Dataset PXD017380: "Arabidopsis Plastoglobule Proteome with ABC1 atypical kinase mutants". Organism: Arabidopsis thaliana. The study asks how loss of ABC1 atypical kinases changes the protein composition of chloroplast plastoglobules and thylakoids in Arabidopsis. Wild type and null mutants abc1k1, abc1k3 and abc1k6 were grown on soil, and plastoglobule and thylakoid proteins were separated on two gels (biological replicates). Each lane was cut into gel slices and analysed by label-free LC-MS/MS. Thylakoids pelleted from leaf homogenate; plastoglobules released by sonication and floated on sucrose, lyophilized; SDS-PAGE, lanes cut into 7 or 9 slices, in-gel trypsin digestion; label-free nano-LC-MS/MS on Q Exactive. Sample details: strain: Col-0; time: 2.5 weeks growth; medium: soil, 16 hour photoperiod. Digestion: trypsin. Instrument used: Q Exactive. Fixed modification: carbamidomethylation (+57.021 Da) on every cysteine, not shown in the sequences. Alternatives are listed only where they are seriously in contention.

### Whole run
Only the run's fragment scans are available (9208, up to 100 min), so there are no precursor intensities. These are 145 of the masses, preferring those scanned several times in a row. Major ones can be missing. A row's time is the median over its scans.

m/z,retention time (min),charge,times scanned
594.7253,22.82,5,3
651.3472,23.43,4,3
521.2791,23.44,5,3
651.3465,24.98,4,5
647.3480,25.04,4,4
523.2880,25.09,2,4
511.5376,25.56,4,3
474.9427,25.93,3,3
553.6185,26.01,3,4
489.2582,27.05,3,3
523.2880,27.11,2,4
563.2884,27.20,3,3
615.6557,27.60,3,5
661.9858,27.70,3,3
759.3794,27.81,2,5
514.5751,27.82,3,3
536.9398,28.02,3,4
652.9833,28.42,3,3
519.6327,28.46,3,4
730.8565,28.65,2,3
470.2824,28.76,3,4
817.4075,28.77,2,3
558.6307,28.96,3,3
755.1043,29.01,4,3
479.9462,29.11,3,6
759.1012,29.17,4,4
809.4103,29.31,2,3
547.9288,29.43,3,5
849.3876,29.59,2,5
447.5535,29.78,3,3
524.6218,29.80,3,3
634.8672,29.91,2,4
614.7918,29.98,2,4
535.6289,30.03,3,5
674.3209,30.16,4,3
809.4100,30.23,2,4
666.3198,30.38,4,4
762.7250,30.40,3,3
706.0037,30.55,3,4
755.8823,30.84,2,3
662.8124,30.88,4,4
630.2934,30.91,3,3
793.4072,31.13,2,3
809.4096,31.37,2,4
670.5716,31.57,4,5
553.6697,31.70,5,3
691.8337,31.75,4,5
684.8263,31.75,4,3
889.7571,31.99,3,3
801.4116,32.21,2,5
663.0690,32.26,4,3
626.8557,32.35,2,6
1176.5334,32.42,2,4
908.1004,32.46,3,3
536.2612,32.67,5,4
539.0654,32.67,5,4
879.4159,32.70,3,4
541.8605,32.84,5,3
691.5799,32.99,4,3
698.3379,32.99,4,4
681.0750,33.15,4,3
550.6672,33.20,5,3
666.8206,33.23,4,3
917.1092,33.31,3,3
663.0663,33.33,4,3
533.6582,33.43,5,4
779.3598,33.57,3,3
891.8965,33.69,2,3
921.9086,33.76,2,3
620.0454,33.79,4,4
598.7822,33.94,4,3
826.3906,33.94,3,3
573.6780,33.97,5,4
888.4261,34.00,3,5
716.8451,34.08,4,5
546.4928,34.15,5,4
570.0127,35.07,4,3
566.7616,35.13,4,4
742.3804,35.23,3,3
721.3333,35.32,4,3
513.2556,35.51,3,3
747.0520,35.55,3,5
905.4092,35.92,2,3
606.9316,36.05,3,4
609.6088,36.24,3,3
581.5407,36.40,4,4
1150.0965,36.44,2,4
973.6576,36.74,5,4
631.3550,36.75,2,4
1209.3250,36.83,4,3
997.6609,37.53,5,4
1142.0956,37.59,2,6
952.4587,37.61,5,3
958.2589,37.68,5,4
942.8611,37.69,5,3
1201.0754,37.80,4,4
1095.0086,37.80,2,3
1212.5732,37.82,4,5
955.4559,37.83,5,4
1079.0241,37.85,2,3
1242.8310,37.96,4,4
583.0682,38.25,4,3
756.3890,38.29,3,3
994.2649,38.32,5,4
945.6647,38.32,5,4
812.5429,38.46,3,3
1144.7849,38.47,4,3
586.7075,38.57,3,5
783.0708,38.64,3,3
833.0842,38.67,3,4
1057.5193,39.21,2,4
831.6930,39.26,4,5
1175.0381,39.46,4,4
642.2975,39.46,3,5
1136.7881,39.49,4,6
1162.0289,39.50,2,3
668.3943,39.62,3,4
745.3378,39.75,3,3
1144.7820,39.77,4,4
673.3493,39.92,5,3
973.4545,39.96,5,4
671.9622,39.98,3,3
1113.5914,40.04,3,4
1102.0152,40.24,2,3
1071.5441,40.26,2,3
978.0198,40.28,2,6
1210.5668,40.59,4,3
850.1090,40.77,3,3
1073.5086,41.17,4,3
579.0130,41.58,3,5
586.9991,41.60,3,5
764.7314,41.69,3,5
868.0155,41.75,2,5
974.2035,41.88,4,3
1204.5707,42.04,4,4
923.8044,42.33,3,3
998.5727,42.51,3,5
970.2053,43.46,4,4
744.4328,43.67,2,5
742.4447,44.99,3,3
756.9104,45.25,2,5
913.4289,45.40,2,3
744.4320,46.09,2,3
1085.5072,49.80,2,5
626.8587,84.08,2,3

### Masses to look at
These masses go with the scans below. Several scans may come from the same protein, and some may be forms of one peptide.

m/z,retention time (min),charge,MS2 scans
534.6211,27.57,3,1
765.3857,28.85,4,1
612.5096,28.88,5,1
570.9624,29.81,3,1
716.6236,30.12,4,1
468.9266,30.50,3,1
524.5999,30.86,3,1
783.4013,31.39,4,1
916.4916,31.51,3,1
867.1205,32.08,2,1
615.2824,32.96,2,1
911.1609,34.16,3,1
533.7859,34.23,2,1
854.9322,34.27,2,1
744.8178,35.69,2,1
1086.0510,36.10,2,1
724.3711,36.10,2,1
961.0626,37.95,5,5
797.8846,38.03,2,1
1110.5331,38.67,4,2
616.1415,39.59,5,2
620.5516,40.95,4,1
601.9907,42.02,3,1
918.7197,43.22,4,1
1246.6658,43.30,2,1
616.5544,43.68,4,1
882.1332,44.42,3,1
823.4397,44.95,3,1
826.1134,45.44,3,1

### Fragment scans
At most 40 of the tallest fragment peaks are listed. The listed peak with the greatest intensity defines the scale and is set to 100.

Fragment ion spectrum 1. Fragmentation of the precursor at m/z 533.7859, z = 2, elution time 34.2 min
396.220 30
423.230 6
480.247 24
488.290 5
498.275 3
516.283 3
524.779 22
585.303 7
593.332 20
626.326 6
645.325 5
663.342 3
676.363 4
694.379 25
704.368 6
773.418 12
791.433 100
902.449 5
Fragment annotation: y3 423.230, y4 480.247, y5 593.332, y6 694.379, y7 791.433, y7^2 396.220, y6-H2O 676.363, y7-H2O 773.418, b6-H2O 626.326, b8-H2O 902.449, parent-H2O^2 524.779, int. PTIGF 516.283, int. PTIGFE 645.325
What it could be: {"QFPTIGFEK": 0.99}
From: Serine hydroxymethyltransferase 1, mitochondrial (SHM1, Q9SZJ5) (or a close relative)

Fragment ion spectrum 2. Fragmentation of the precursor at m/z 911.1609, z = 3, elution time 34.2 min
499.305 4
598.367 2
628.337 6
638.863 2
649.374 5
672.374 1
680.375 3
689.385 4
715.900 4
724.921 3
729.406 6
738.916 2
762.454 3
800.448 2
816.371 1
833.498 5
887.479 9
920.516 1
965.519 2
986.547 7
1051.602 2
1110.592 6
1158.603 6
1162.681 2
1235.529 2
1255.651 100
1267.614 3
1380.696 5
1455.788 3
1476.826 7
Fragment annotation: y5 499.305, y6 598.367, y7 729.406, y8 800.448, y9 887.479, y10 986.547, y12 1158.603, y13 1255.651, y13^2 628.337, y15 1455.788, y22^2 1110.592, b6 649.374, b7 762.454, b8 833.498, b9 920.516, b11 1162.681, b12^2 638.863, b13^2 689.385, b14 1476.826, b14^2 738.916, b13-H2O^2 680.375
What it could be: {"VLEAVHIASNKNTVPGDVSAMVPGGIR": 0.99}
From: Serine hydroxymethyltransferase 1, mitochondrial (SHM1, Q9SZJ5)

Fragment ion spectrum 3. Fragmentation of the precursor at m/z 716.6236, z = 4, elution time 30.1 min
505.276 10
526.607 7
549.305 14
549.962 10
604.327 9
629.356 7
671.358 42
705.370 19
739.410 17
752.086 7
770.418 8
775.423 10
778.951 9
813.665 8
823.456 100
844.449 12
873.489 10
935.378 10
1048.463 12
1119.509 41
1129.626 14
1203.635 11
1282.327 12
Fragment annotation: y4 505.276, y7 844.449, y12^2 739.410, y14^2 823.456, y14^3 549.305, b8 935.378, b9 1048.463, b10 1119.509, int. PHANLA 604.327
What it could be: {"[Acetyl]-SEEQPHANLAVPAFKTEKEPITQTR": 0.90}
From: S-alkyl-thiohydroximate lyase SUR1 (SUR1, Q9SIV0)

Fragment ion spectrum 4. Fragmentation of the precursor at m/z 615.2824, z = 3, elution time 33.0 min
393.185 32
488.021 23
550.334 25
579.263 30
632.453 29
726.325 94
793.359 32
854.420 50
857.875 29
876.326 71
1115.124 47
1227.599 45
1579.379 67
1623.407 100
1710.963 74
Fragment annotation: y3 393.185, y4 579.263, y5 726.325, y6 854.420, y13^2 793.359, y14^2 857.875, b8 876.326
What it could be: {"KEGDDSEDLKFWMDK at M+1": 0.99}
From: COP9 signalosome complex subunit 3 (AT9943_LOCUS19111, A0A7G2FEI6)

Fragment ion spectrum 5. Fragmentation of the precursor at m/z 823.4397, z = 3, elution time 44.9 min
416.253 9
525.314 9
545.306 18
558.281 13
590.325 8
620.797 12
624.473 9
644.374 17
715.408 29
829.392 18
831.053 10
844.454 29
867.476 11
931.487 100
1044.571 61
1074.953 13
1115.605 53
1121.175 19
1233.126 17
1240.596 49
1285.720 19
Fragment annotation: y5 545.306, y6 644.374, y7 715.408, y8 844.454, y9 931.487, y10 1044.571, y11 1115.605, y13 1285.720, b5 558.281, b8 829.392, b13 1240.596
What it could be: {"ILESDPSSPGSLGIAISEAVEVAAR": 0.90}
From: tryptophan synthase (AXX17_At5g35860, A0A178UFQ0)

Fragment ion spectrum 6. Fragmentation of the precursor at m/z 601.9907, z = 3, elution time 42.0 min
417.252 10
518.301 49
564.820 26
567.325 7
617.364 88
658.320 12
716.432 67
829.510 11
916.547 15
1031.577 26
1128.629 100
Fragment annotation: y3 417.252, y4 518.301, y5 617.364, y6 716.432, y7 829.510, y8 916.547, y9 1031.577, y10 1128.629, y10^2 564.820, b7-H2O 658.320
What it could be: {"GDVAFSVPDSLVVTLER": 0.99}
From: COP9 signalosome complex subunit 3 (AT9943_LOCUS19111, A0A7G2FEI6)

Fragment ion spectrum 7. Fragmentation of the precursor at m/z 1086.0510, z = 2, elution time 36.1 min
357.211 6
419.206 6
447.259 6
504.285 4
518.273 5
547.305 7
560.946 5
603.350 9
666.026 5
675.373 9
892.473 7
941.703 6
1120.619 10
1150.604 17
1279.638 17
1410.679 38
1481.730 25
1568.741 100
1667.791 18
Fragment annotation: y5 547.305, y6 675.373, y11 1150.604, y12 1279.638, y13 1410.679, y14 1481.730, y15 1568.741, y16 1667.791, b3 357.211, b4 504.285, b5 603.350, b8 892.473
What it could be: {"LKDFVSAMESSSTIQSEIAK": 0.90}
From: Serine hydroxymethyltransferase 1, mitochondrial (SHM1, Q9SZJ5)

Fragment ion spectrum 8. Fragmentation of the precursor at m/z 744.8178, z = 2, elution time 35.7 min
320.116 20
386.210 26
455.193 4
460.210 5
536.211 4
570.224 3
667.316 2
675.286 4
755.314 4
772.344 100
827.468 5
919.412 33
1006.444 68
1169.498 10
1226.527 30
Fragment annotation: none made
What it could be: no confident match

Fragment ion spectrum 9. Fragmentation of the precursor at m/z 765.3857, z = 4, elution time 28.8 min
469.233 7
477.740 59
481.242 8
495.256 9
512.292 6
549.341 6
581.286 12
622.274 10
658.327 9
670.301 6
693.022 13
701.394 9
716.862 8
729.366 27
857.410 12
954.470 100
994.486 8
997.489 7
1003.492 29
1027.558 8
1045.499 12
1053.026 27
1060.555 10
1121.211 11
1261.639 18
Fragment annotation: y4 495.256, y5 658.327, y6 729.366, y7 857.410, y8 954.470, y8^2 477.740, b9 1045.499, b19^2 1003.492, b20^2 1053.026, b19-H2O^2 994.486
What it could be: {"IYFKYEGGSPAGSHKPNTAVPQAYYNAK": 0.90}
From: tryptophan synthase (AXX17_At5g35860, A0A178UFQ0)

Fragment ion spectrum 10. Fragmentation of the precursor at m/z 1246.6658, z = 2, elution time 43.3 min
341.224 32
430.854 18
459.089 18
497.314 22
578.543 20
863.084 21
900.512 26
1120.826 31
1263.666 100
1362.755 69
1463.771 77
Fragment annotation: y8 900.512, y11 1263.666, y12 1362.755, b4 341.224, b6 497.314, b16 1463.771
What it could be: {"AGVLVGTGM[Oxidation]GGLTVFSEGVQNLIEK": 0.60}
From: 3-oxoacyl-[acyl-carrier-protein] synthase I, chloroplastic (KAS1, P52410), if the peptide is right

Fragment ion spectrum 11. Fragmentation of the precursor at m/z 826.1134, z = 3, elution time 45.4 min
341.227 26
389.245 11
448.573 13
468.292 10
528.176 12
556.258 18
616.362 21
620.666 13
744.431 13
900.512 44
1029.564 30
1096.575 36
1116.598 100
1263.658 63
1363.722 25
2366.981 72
Fragment annotation: y3 389.245, y5 616.362, y6 744.431, y8 900.512, y9 1029.564, y10 1116.598, y11 1263.658, b4 341.227, b13-H2O 1096.575
What it could be: {"AGVLVGTGMGGLTVFSEGVQNLIEK": 0.90}
From: 3-oxoacyl-[acyl-carrier-protein] synthase I, chloroplastic (KAS1, P52410)

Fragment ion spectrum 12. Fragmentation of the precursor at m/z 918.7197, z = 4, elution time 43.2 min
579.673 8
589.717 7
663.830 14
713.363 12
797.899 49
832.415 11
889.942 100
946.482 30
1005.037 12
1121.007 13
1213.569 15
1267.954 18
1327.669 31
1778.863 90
Fragment annotation: y14^2 797.899, y16 1778.863, y16^2 889.942, y17^2 946.482, b12 1213.569, b13^2 663.830, b14^2 713.363, b17-H2O^2 832.415, b26-NH3^2 1327.669
What it could be: {"AVMLADM[Oxidation]AHISGLVAANVIPSPFDYADVVTTTTHK": 0.30, "AVM[Oxidation]LADMAHISGLVAANVIPSPFDYADVVTTTTHK": 0.25}
The fragments leave the site open.
From: Serine hydroxymethyltransferase 1, mitochondrial (SHM1, Q9SZJ5), if the peptide is right

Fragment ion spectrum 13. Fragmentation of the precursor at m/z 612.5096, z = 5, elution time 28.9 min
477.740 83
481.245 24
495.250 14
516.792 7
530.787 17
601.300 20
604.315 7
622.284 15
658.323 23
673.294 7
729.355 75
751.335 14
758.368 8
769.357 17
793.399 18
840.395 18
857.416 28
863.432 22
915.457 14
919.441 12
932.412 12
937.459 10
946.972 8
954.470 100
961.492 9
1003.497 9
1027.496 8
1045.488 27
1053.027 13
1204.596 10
The same neutral mass as scan 9, at another charge and at about the same time. Recurring here: that scan's b19^2, b20^2, y4, y5, y6, y7, y8 and y8^2.
Fragment annotation: y4 495.250, y5 658.323, y6 729.355, y7 857.416, y8 954.470, y8^2 477.740, b9 1045.488, b19^2 1003.497, b20^2 1053.027, y7-NH3 840.395, y8-NH3 937.459, y11-H2O^2 604.315, b9-H2O 1027.496
What it could be: {"IYFKYEGGSPAGSHKPNTAVPQAYYNAK": 0.90}
From: tryptophan synthase (AXX17_At5g35860, A0A178UFQ0)

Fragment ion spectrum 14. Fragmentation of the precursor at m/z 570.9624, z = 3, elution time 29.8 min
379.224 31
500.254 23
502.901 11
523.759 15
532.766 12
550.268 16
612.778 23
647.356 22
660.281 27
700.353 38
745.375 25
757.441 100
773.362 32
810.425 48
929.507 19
Fragment annotation: y6 647.356, y7 810.425, b4 500.254, b5 660.281, b6 773.362, b8^2 532.766, b9^2 612.778, b8-H2O^2 523.759, b12-H2O^2 745.375
What it could be: {"RLDDCLKYCIVAGK": 0.90}
From: 3-oxoacyl-[acyl-carrier-protein] synthase I, chloroplastic (KAS1, P52410)

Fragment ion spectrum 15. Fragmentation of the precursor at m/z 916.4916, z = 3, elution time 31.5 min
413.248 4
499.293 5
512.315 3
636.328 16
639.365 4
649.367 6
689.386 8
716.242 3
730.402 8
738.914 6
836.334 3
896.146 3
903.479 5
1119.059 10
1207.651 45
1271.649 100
Compared with scan 2, the neutral mass is about 15.99 Da heavier. The peaks in common include scan 2's b6, b13^2, b14^2 and y5. Shifted by that mass, divided by the ion's charge: scan 2's y9 to 903.479, y13 to 1271.649, y13^2 to 636.328.
Fragment annotation: y5 499.293, y9 903.479, y13 1271.649, y13^2 636.328, b4 413.248, b5 512.315, b6 649.367, b13^2 689.386, b14^2 738.914, y13-CH4SO 1207.651, b14-NH3^2 730.402
What it could be: {"VLEAVHIASNKNTVPGDVSAM[Oxidation]VPGGIR": 0.90}
From: Serine hydroxymethyltransferase 1, mitochondrial (SHM1, Q9SZJ5)

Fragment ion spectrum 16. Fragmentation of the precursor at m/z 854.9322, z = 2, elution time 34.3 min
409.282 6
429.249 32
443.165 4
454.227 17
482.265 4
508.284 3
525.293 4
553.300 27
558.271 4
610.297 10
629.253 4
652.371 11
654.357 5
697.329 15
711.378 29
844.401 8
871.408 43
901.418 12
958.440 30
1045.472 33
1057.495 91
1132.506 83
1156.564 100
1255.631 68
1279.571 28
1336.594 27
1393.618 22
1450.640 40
Fragment annotation: y4 429.249, y6 654.357, y7 711.378, y8 871.408, y9 1057.495, y10 1156.564, y11 1255.631, b5 454.227, b6 553.300, b7 652.371, int. PIVV 409.282
What it could be: {"AGDPIVVWCGPQPNAK": 0.90}
From: COP9 signalosome complex subunit 3 (AT9943_LOCUS19111, A0A7G2FEI6)
Another precursor seems to contribute: GSLGGGFSSGGFSGGSFSR, 2+, precursor 854.39. Ions: y6 610.297, y7 697.329, y8 844.401, y9 901.418, y10 958.440, y11 1045.472, y12 1132.506, y13 1279.571, y14 1336.594, y15 1393.618, y16 1450.640

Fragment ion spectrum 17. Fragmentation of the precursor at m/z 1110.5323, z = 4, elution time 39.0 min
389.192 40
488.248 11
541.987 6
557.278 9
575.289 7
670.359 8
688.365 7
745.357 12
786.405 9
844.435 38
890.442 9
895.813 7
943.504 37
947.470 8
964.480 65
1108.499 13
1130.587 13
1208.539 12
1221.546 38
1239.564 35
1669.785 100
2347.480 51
Fragment annotation: none made
What it could be: unassigned

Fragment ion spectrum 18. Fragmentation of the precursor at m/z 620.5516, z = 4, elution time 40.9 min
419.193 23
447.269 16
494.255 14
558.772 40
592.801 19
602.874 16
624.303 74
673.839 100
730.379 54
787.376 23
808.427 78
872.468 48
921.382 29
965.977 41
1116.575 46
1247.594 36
Fragment annotation: y6 787.376, y8^2 494.255, y9 1116.575, y9^2 558.772, y10 1247.594, y10^2 624.303, y11^2 673.839, y12^2 730.379, y14^2 808.427, y16^2 872.468, b4 419.193, b10 921.382
What it could be: {"DGFVMGEGAGVLVMESLEHAM[Oxidation]KR": 0.90}
From: 3-oxoacyl-[acyl-carrier-protein] synthase I, chloroplastic (KAS1, P52410)

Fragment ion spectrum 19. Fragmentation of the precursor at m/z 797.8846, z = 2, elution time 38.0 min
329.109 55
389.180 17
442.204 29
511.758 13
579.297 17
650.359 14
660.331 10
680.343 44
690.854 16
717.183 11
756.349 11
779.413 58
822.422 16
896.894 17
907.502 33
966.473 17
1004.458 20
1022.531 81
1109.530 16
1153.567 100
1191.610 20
Fragment annotation: y5 579.297, y6 680.343, y7 779.413, y8 907.502, y9 1022.531, y9^2 511.758, y10 1153.567, y12^2 690.854, b3 329.109
What it could be: {"[Acetyl]-GDNLMDKVTAFGER": 0.99}
From: TOM1-like protein 1 (TOL1, Q9LFL3)

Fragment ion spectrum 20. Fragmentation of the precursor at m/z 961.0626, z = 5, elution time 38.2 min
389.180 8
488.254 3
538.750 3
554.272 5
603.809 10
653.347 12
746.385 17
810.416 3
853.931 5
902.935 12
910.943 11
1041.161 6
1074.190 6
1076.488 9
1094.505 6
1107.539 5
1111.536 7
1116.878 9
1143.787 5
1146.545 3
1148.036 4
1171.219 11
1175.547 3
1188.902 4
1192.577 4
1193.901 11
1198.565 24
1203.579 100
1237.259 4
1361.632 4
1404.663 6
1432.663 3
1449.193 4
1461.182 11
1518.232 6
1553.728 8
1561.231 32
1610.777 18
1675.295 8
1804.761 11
Fragment annotation: none made
What it could be: unidentified

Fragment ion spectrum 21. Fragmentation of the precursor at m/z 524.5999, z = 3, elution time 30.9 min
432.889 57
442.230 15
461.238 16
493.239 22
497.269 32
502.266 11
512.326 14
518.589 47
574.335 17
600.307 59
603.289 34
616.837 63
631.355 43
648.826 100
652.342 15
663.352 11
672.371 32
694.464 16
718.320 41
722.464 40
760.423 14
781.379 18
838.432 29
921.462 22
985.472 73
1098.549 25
Relative to scan 1, the neutral mass is about 505.22 Da heavier. Shifted by that mass, divided by the ion's charge: that scan's y4 to 985.472 (y8 here), y5 to 1098.549 (y9 here), y7^2 to 648.826 (y11^2 here).
Fragment annotation: y5 652.342, y6 781.379, y8 985.472, y8^2 493.239, y9 1098.549, y10^2 600.307, y11^2 648.826, y11^3 432.889, y8-CH4SO^2 461.238, y11-CH4SO^2 616.837, parent-H2O^3 518.589
What it could be: {"QFPTIGFEKETM[Oxidation]K": 0.99}
From: Serine hydroxymethyltransferase 1, mitochondrial (SHM1, Q9SZJ5)

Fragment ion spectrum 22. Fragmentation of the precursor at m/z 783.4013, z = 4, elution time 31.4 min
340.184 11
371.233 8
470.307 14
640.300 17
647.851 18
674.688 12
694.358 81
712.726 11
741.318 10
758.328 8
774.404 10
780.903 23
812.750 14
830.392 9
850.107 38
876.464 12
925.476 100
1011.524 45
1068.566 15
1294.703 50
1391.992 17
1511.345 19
Fragment annotation: y4 470.307, y7 876.464, y11 1294.703, y11^2 647.851, y13^2 780.903, y17^2 1011.524, y17^3 674.688, y20^3 774.404, y22^3 850.107, y24^3 925.476, int. PELNAD 640.300
What it could be: {"STPAPELNADLPQHVHEPAHIQYDVPVR": 0.90}
From: TOM1-like protein 1 (TOL1, Q9LFL3)

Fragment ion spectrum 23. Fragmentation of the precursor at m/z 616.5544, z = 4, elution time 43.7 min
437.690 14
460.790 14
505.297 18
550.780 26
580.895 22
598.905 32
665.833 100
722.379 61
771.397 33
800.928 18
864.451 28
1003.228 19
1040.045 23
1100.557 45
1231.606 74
Compared with scan 18, this peptide measures about 15.99 Da lighter. Shifted by that mass, divided by the ion's charge: scan 18's y6 to 771.397, y9^2 to 550.780, y10 to 1231.606, y11^2 to 665.833, y12^2 to 722.379.
Fragment annotation: y4 505.297, y6 771.397, y9 1100.557, y9^2 550.780, y10 1231.606, y11^2 665.833, y12^2 722.379, y16^2 864.451
What it could be: {"DGFVMGEGAGVLVMESLEHAMKR": 0.90}
From: 3-oxoacyl-[acyl-carrier-protein] synthase I, chloroplastic (KAS1, P52410)

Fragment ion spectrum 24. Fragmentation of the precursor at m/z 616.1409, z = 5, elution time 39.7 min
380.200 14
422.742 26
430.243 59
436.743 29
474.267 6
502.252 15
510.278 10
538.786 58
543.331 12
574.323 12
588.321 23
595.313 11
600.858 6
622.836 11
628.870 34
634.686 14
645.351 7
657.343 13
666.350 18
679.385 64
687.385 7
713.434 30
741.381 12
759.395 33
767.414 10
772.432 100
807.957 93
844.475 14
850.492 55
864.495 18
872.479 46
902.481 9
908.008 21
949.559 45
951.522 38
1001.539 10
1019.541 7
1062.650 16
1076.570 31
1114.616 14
Fragment annotation: y4 430.243, y5 543.331, y7 713.434, y8 850.492, y9 949.559, y10 1062.650, y12^2 628.870, y13^2 679.385, y14^2 772.432, y15^2 807.957, y16^2 864.495, y17^2 908.008, y18^2 951.522, y18^3 634.686, b4 502.252, b7 759.395, b7^2 380.200, b8 872.479, b8^2 436.743, b9 1019.541, b9^2 510.278, b10 1076.570, b10^2 538.786, b11^2 588.321, b15^2 767.414, b7-H2O 741.381, b9-H2O 1001.539, b12-H2O^2 622.836, b13-H2O^2 666.350
What it could be: {"LNHHLSGLFGVSSLAWTGHLVHVAIPASR": 0.99}
From: Photosystem I P700 chlorophyll a apoprotein A2 (psaB, P56767)

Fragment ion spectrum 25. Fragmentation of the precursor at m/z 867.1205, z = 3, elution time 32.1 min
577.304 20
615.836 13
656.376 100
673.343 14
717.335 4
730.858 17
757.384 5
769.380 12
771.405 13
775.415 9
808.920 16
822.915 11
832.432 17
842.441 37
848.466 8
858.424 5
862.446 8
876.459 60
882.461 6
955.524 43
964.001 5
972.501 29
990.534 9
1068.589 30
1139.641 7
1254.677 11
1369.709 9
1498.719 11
Fragment annotation: y6 656.376, y7 771.405, y8 842.441, y9 955.524, y10 1068.589, y11 1139.641, y12 1254.677, y13 1369.709, y14 1498.719, y16^2 862.446, b5 577.304, b7 775.415, b8 876.459, b11^2 615.836, b12^2 673.343, b13^2 730.858, b15^2 822.915, b18^2 972.501, a8 848.466
What it could be: {"RLSGYPTTPKEDDALLADPSLSPR": 0.99}
From: COP9 signalosome complex subunit 3 (AT9943_LOCUS19111, A0A7G2FEI6)

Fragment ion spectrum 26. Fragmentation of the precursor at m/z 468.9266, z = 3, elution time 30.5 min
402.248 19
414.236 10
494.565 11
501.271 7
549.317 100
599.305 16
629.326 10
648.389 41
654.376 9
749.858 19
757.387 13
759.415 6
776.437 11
Fragment annotation: y3 402.248, y4 549.317, y5 648.389, y6 776.437, b4 414.236, b5 501.271, b6 629.326, b7 757.387, y6-NH3 759.415
What it could be: {"N[Deamidated]GKLSQQVFQVR": 0.95}
From: COP9 signalosome complex subunit 3 (AT9943_LOCUS19111, A0A7G2FEI6)

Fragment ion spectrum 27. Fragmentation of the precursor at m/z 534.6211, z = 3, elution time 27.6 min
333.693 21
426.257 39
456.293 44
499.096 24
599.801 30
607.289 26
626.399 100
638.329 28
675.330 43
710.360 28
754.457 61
Fragment annotation: y4 456.293, y6 626.399, y8 754.457, y9^2 426.257
What it could be: {"SGKGNSYGPGAGILPAR": 0.90}
From: S-alkyl-thiohydroximate lyase SUR1 (SUR1, Q9SIV0)

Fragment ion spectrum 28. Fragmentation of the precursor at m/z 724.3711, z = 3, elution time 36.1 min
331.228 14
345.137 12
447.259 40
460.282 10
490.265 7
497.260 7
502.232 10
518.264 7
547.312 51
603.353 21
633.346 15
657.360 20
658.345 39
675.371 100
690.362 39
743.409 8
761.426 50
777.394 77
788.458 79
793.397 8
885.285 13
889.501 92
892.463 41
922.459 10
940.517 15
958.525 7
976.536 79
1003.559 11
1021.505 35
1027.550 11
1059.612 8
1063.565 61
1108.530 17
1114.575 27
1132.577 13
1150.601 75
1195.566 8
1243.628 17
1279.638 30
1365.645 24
Same neutral mass as scan 7, in a different charge state and at about the same time. Shared peaks include that scan's b5, b8, y5, y6, y11 and y12.
Fragment annotation: y4 460.282, y5 547.312, y6 675.371, y7 788.458, y8 889.501, y9 976.536, y10 1063.565, y11 1150.601, y12 1279.638, b5 603.353, b7 761.426, b8 892.463, b9 1021.505, b10 1108.530, b11 1195.566, y6-H2O 657.360, y6-NH3 658.345, y9-H2O 958.525, y11-H2O 1132.577, b7-H2O 743.409, b13-H2O 1365.645, int. KDFV 490.265
What it could be: {"LKDFVSAMESSSTIQSEIAK": 0.99}
From: Serine hydroxymethyltransferase 1, mitochondrial (SHM1, Q9SZJ5)

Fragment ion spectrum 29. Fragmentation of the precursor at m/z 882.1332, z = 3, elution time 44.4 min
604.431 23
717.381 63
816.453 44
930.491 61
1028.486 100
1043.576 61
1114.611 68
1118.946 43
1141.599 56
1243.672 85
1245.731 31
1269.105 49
Fragment annotation: y6 717.381, y7 816.453, y8 930.491, y9 1043.576, y10 1114.611, b10 1028.486
What it could be: {"IIETAGENEALLFEALNVNDELVK": 0.90}
From: TOM1-like protein 1 (TOL1, Q9LFL3)

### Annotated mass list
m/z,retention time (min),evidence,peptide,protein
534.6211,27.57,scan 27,SGKGNSYGPGAGILPAR,SUR1
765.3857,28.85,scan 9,IYFKYEGGSPAGSHKPNTAVPQAYYNAK,tryptophan synthase (A0A178UFQ0)
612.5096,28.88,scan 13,IYFKYEGGSPAGSHKPNTAVPQAYYNAK,tryptophan synthase (A0A178UFQ0)
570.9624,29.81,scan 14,RLDDCLKYCIVAGK,KAS1
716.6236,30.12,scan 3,[Acetyl]-SEEQPHANLAVPAFKTEKEPITQTR,SUR1
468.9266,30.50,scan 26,N[Deamidated]GKLSQQVFQVR,COP9 signalosome complex subunit 3 (A0A7G2FEI6)
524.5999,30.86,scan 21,QFPTIGFEKETM[Oxidation]K,SHM1
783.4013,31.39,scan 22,STPAPELNADLPQHVHEPAHIQYDVPVR,TOL1
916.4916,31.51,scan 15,VLEAVHIASNKNTVPGDVSAM[Oxidation]VPGGIR,SHM1
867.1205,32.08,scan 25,RLSGYPTTPKEDDALLADPSLSPR,COP9 signalosome complex subunit 3 (A0A7G2FEI6)
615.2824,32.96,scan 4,KEGDDSEDLKFWMDK at M+1,COP9 signalosome complex subunit 3 (A0A7G2FEI6)
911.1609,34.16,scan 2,VLEAVHIASNKNTVPGDVSAMVPGGIR,SHM1
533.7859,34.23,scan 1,QFPTIGFEK,SHM1 (or a close relative)
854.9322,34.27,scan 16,AGDPIVVWCGPQPNAK,COP9 signalosome complex subunit 3 (A0A7G2FEI6)
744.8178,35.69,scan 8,unlabelled,-
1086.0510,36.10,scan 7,LKDFVSAMESSSTIQSEIAK,SHM1
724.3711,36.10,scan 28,LKDFVSAMESSSTIQSEIAK,SHM1
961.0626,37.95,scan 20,unlabelled,-
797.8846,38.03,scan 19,[Acetyl]-GDNLMDKVTAFGER,TOL1
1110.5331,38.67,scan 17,unlabelled,-
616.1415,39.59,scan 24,LNHHLSGLFGVSSLAWTGHLVHVAIPASR,psaB
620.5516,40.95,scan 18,DGFVMGEGAGVLVMESLEHAM[Oxidation]KR,KAS1
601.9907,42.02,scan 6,GDVAFSVPDSLVVTLER,COP9 signalosome complex subunit 3 (A0A7G2FEI6)
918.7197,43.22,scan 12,AVMLADM[Oxidation]AHISGLVAANVIPSPFDYADVVTTTTHK (only a guess),"SHM1, if the peptide is right"
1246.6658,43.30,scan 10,AGVLVGTGM[Oxidation]GGLTVFSEGVQNLIEK (uncertain),"KAS1, if the peptide is right"
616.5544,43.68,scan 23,DGFVMGEGAGVLVMESLEHAMKR,KAS1
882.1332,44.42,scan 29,IIETAGENEALLFEALNVNDELVK,TOL1
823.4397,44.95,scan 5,ILESDPSSPGSLGIAISEAVEVAAR,tryptophan synthase (A0A178UFQ0)
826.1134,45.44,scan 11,AGVLVGTGMGGLTVFSEGVQNLIEK,KAS1

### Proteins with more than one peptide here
- Scans 1, 2, 7, 15, 21 and 28: 4 peptides of Serine hydroxymethyltransferase 1, mitochondrial (SHM1, Q9SZJ5). These scans cover residues 404-430, 472-491 and 502-514 of its 517 residues. 1 of the peptides could also come from a close relative. Scan 12 may belong here too.
- Scans 3 and 27: 2 peptides of S-alkyl-thiohydroximate lyase SUR1 (SUR1, Q9SIV0). These scans cover residues 2-26 and 98-114 of its 462 residues.
- Scans 4, 6, 16, 25 and 26: 5 peptides of COP9 signalosome complex subunit 3 (AT9943_LOCUS19111, A0A7G2FEI6). These scans cover residues 482-496, 531-547, 728-743, 783-794 and 852-875 of its 921 residues.
- Scans 5, 9 and 13: 2 peptides of tryptophan synthase (AXX17_At5g35860, A0A178UFQ0). These scans cover residues 152-179 and 249-273 of its 506 residues.
- Scans 11, 14, 18 and 23: 3 peptides of 3-oxoacyl-[acyl-carrier-protein] synthase I, chloroplastic (KAS1, P52410). These scans cover residues 127-140, 161-185 and 288-310 of its 473 residues. Scan 10 may belong here too.
- Scans 19, 22 and 29: 3 peptides of TOM1-like protein 1 (TOL1, Q9LFL3). These scans cover residues 2-15, 199-226 and 282-305 of its 407 residues.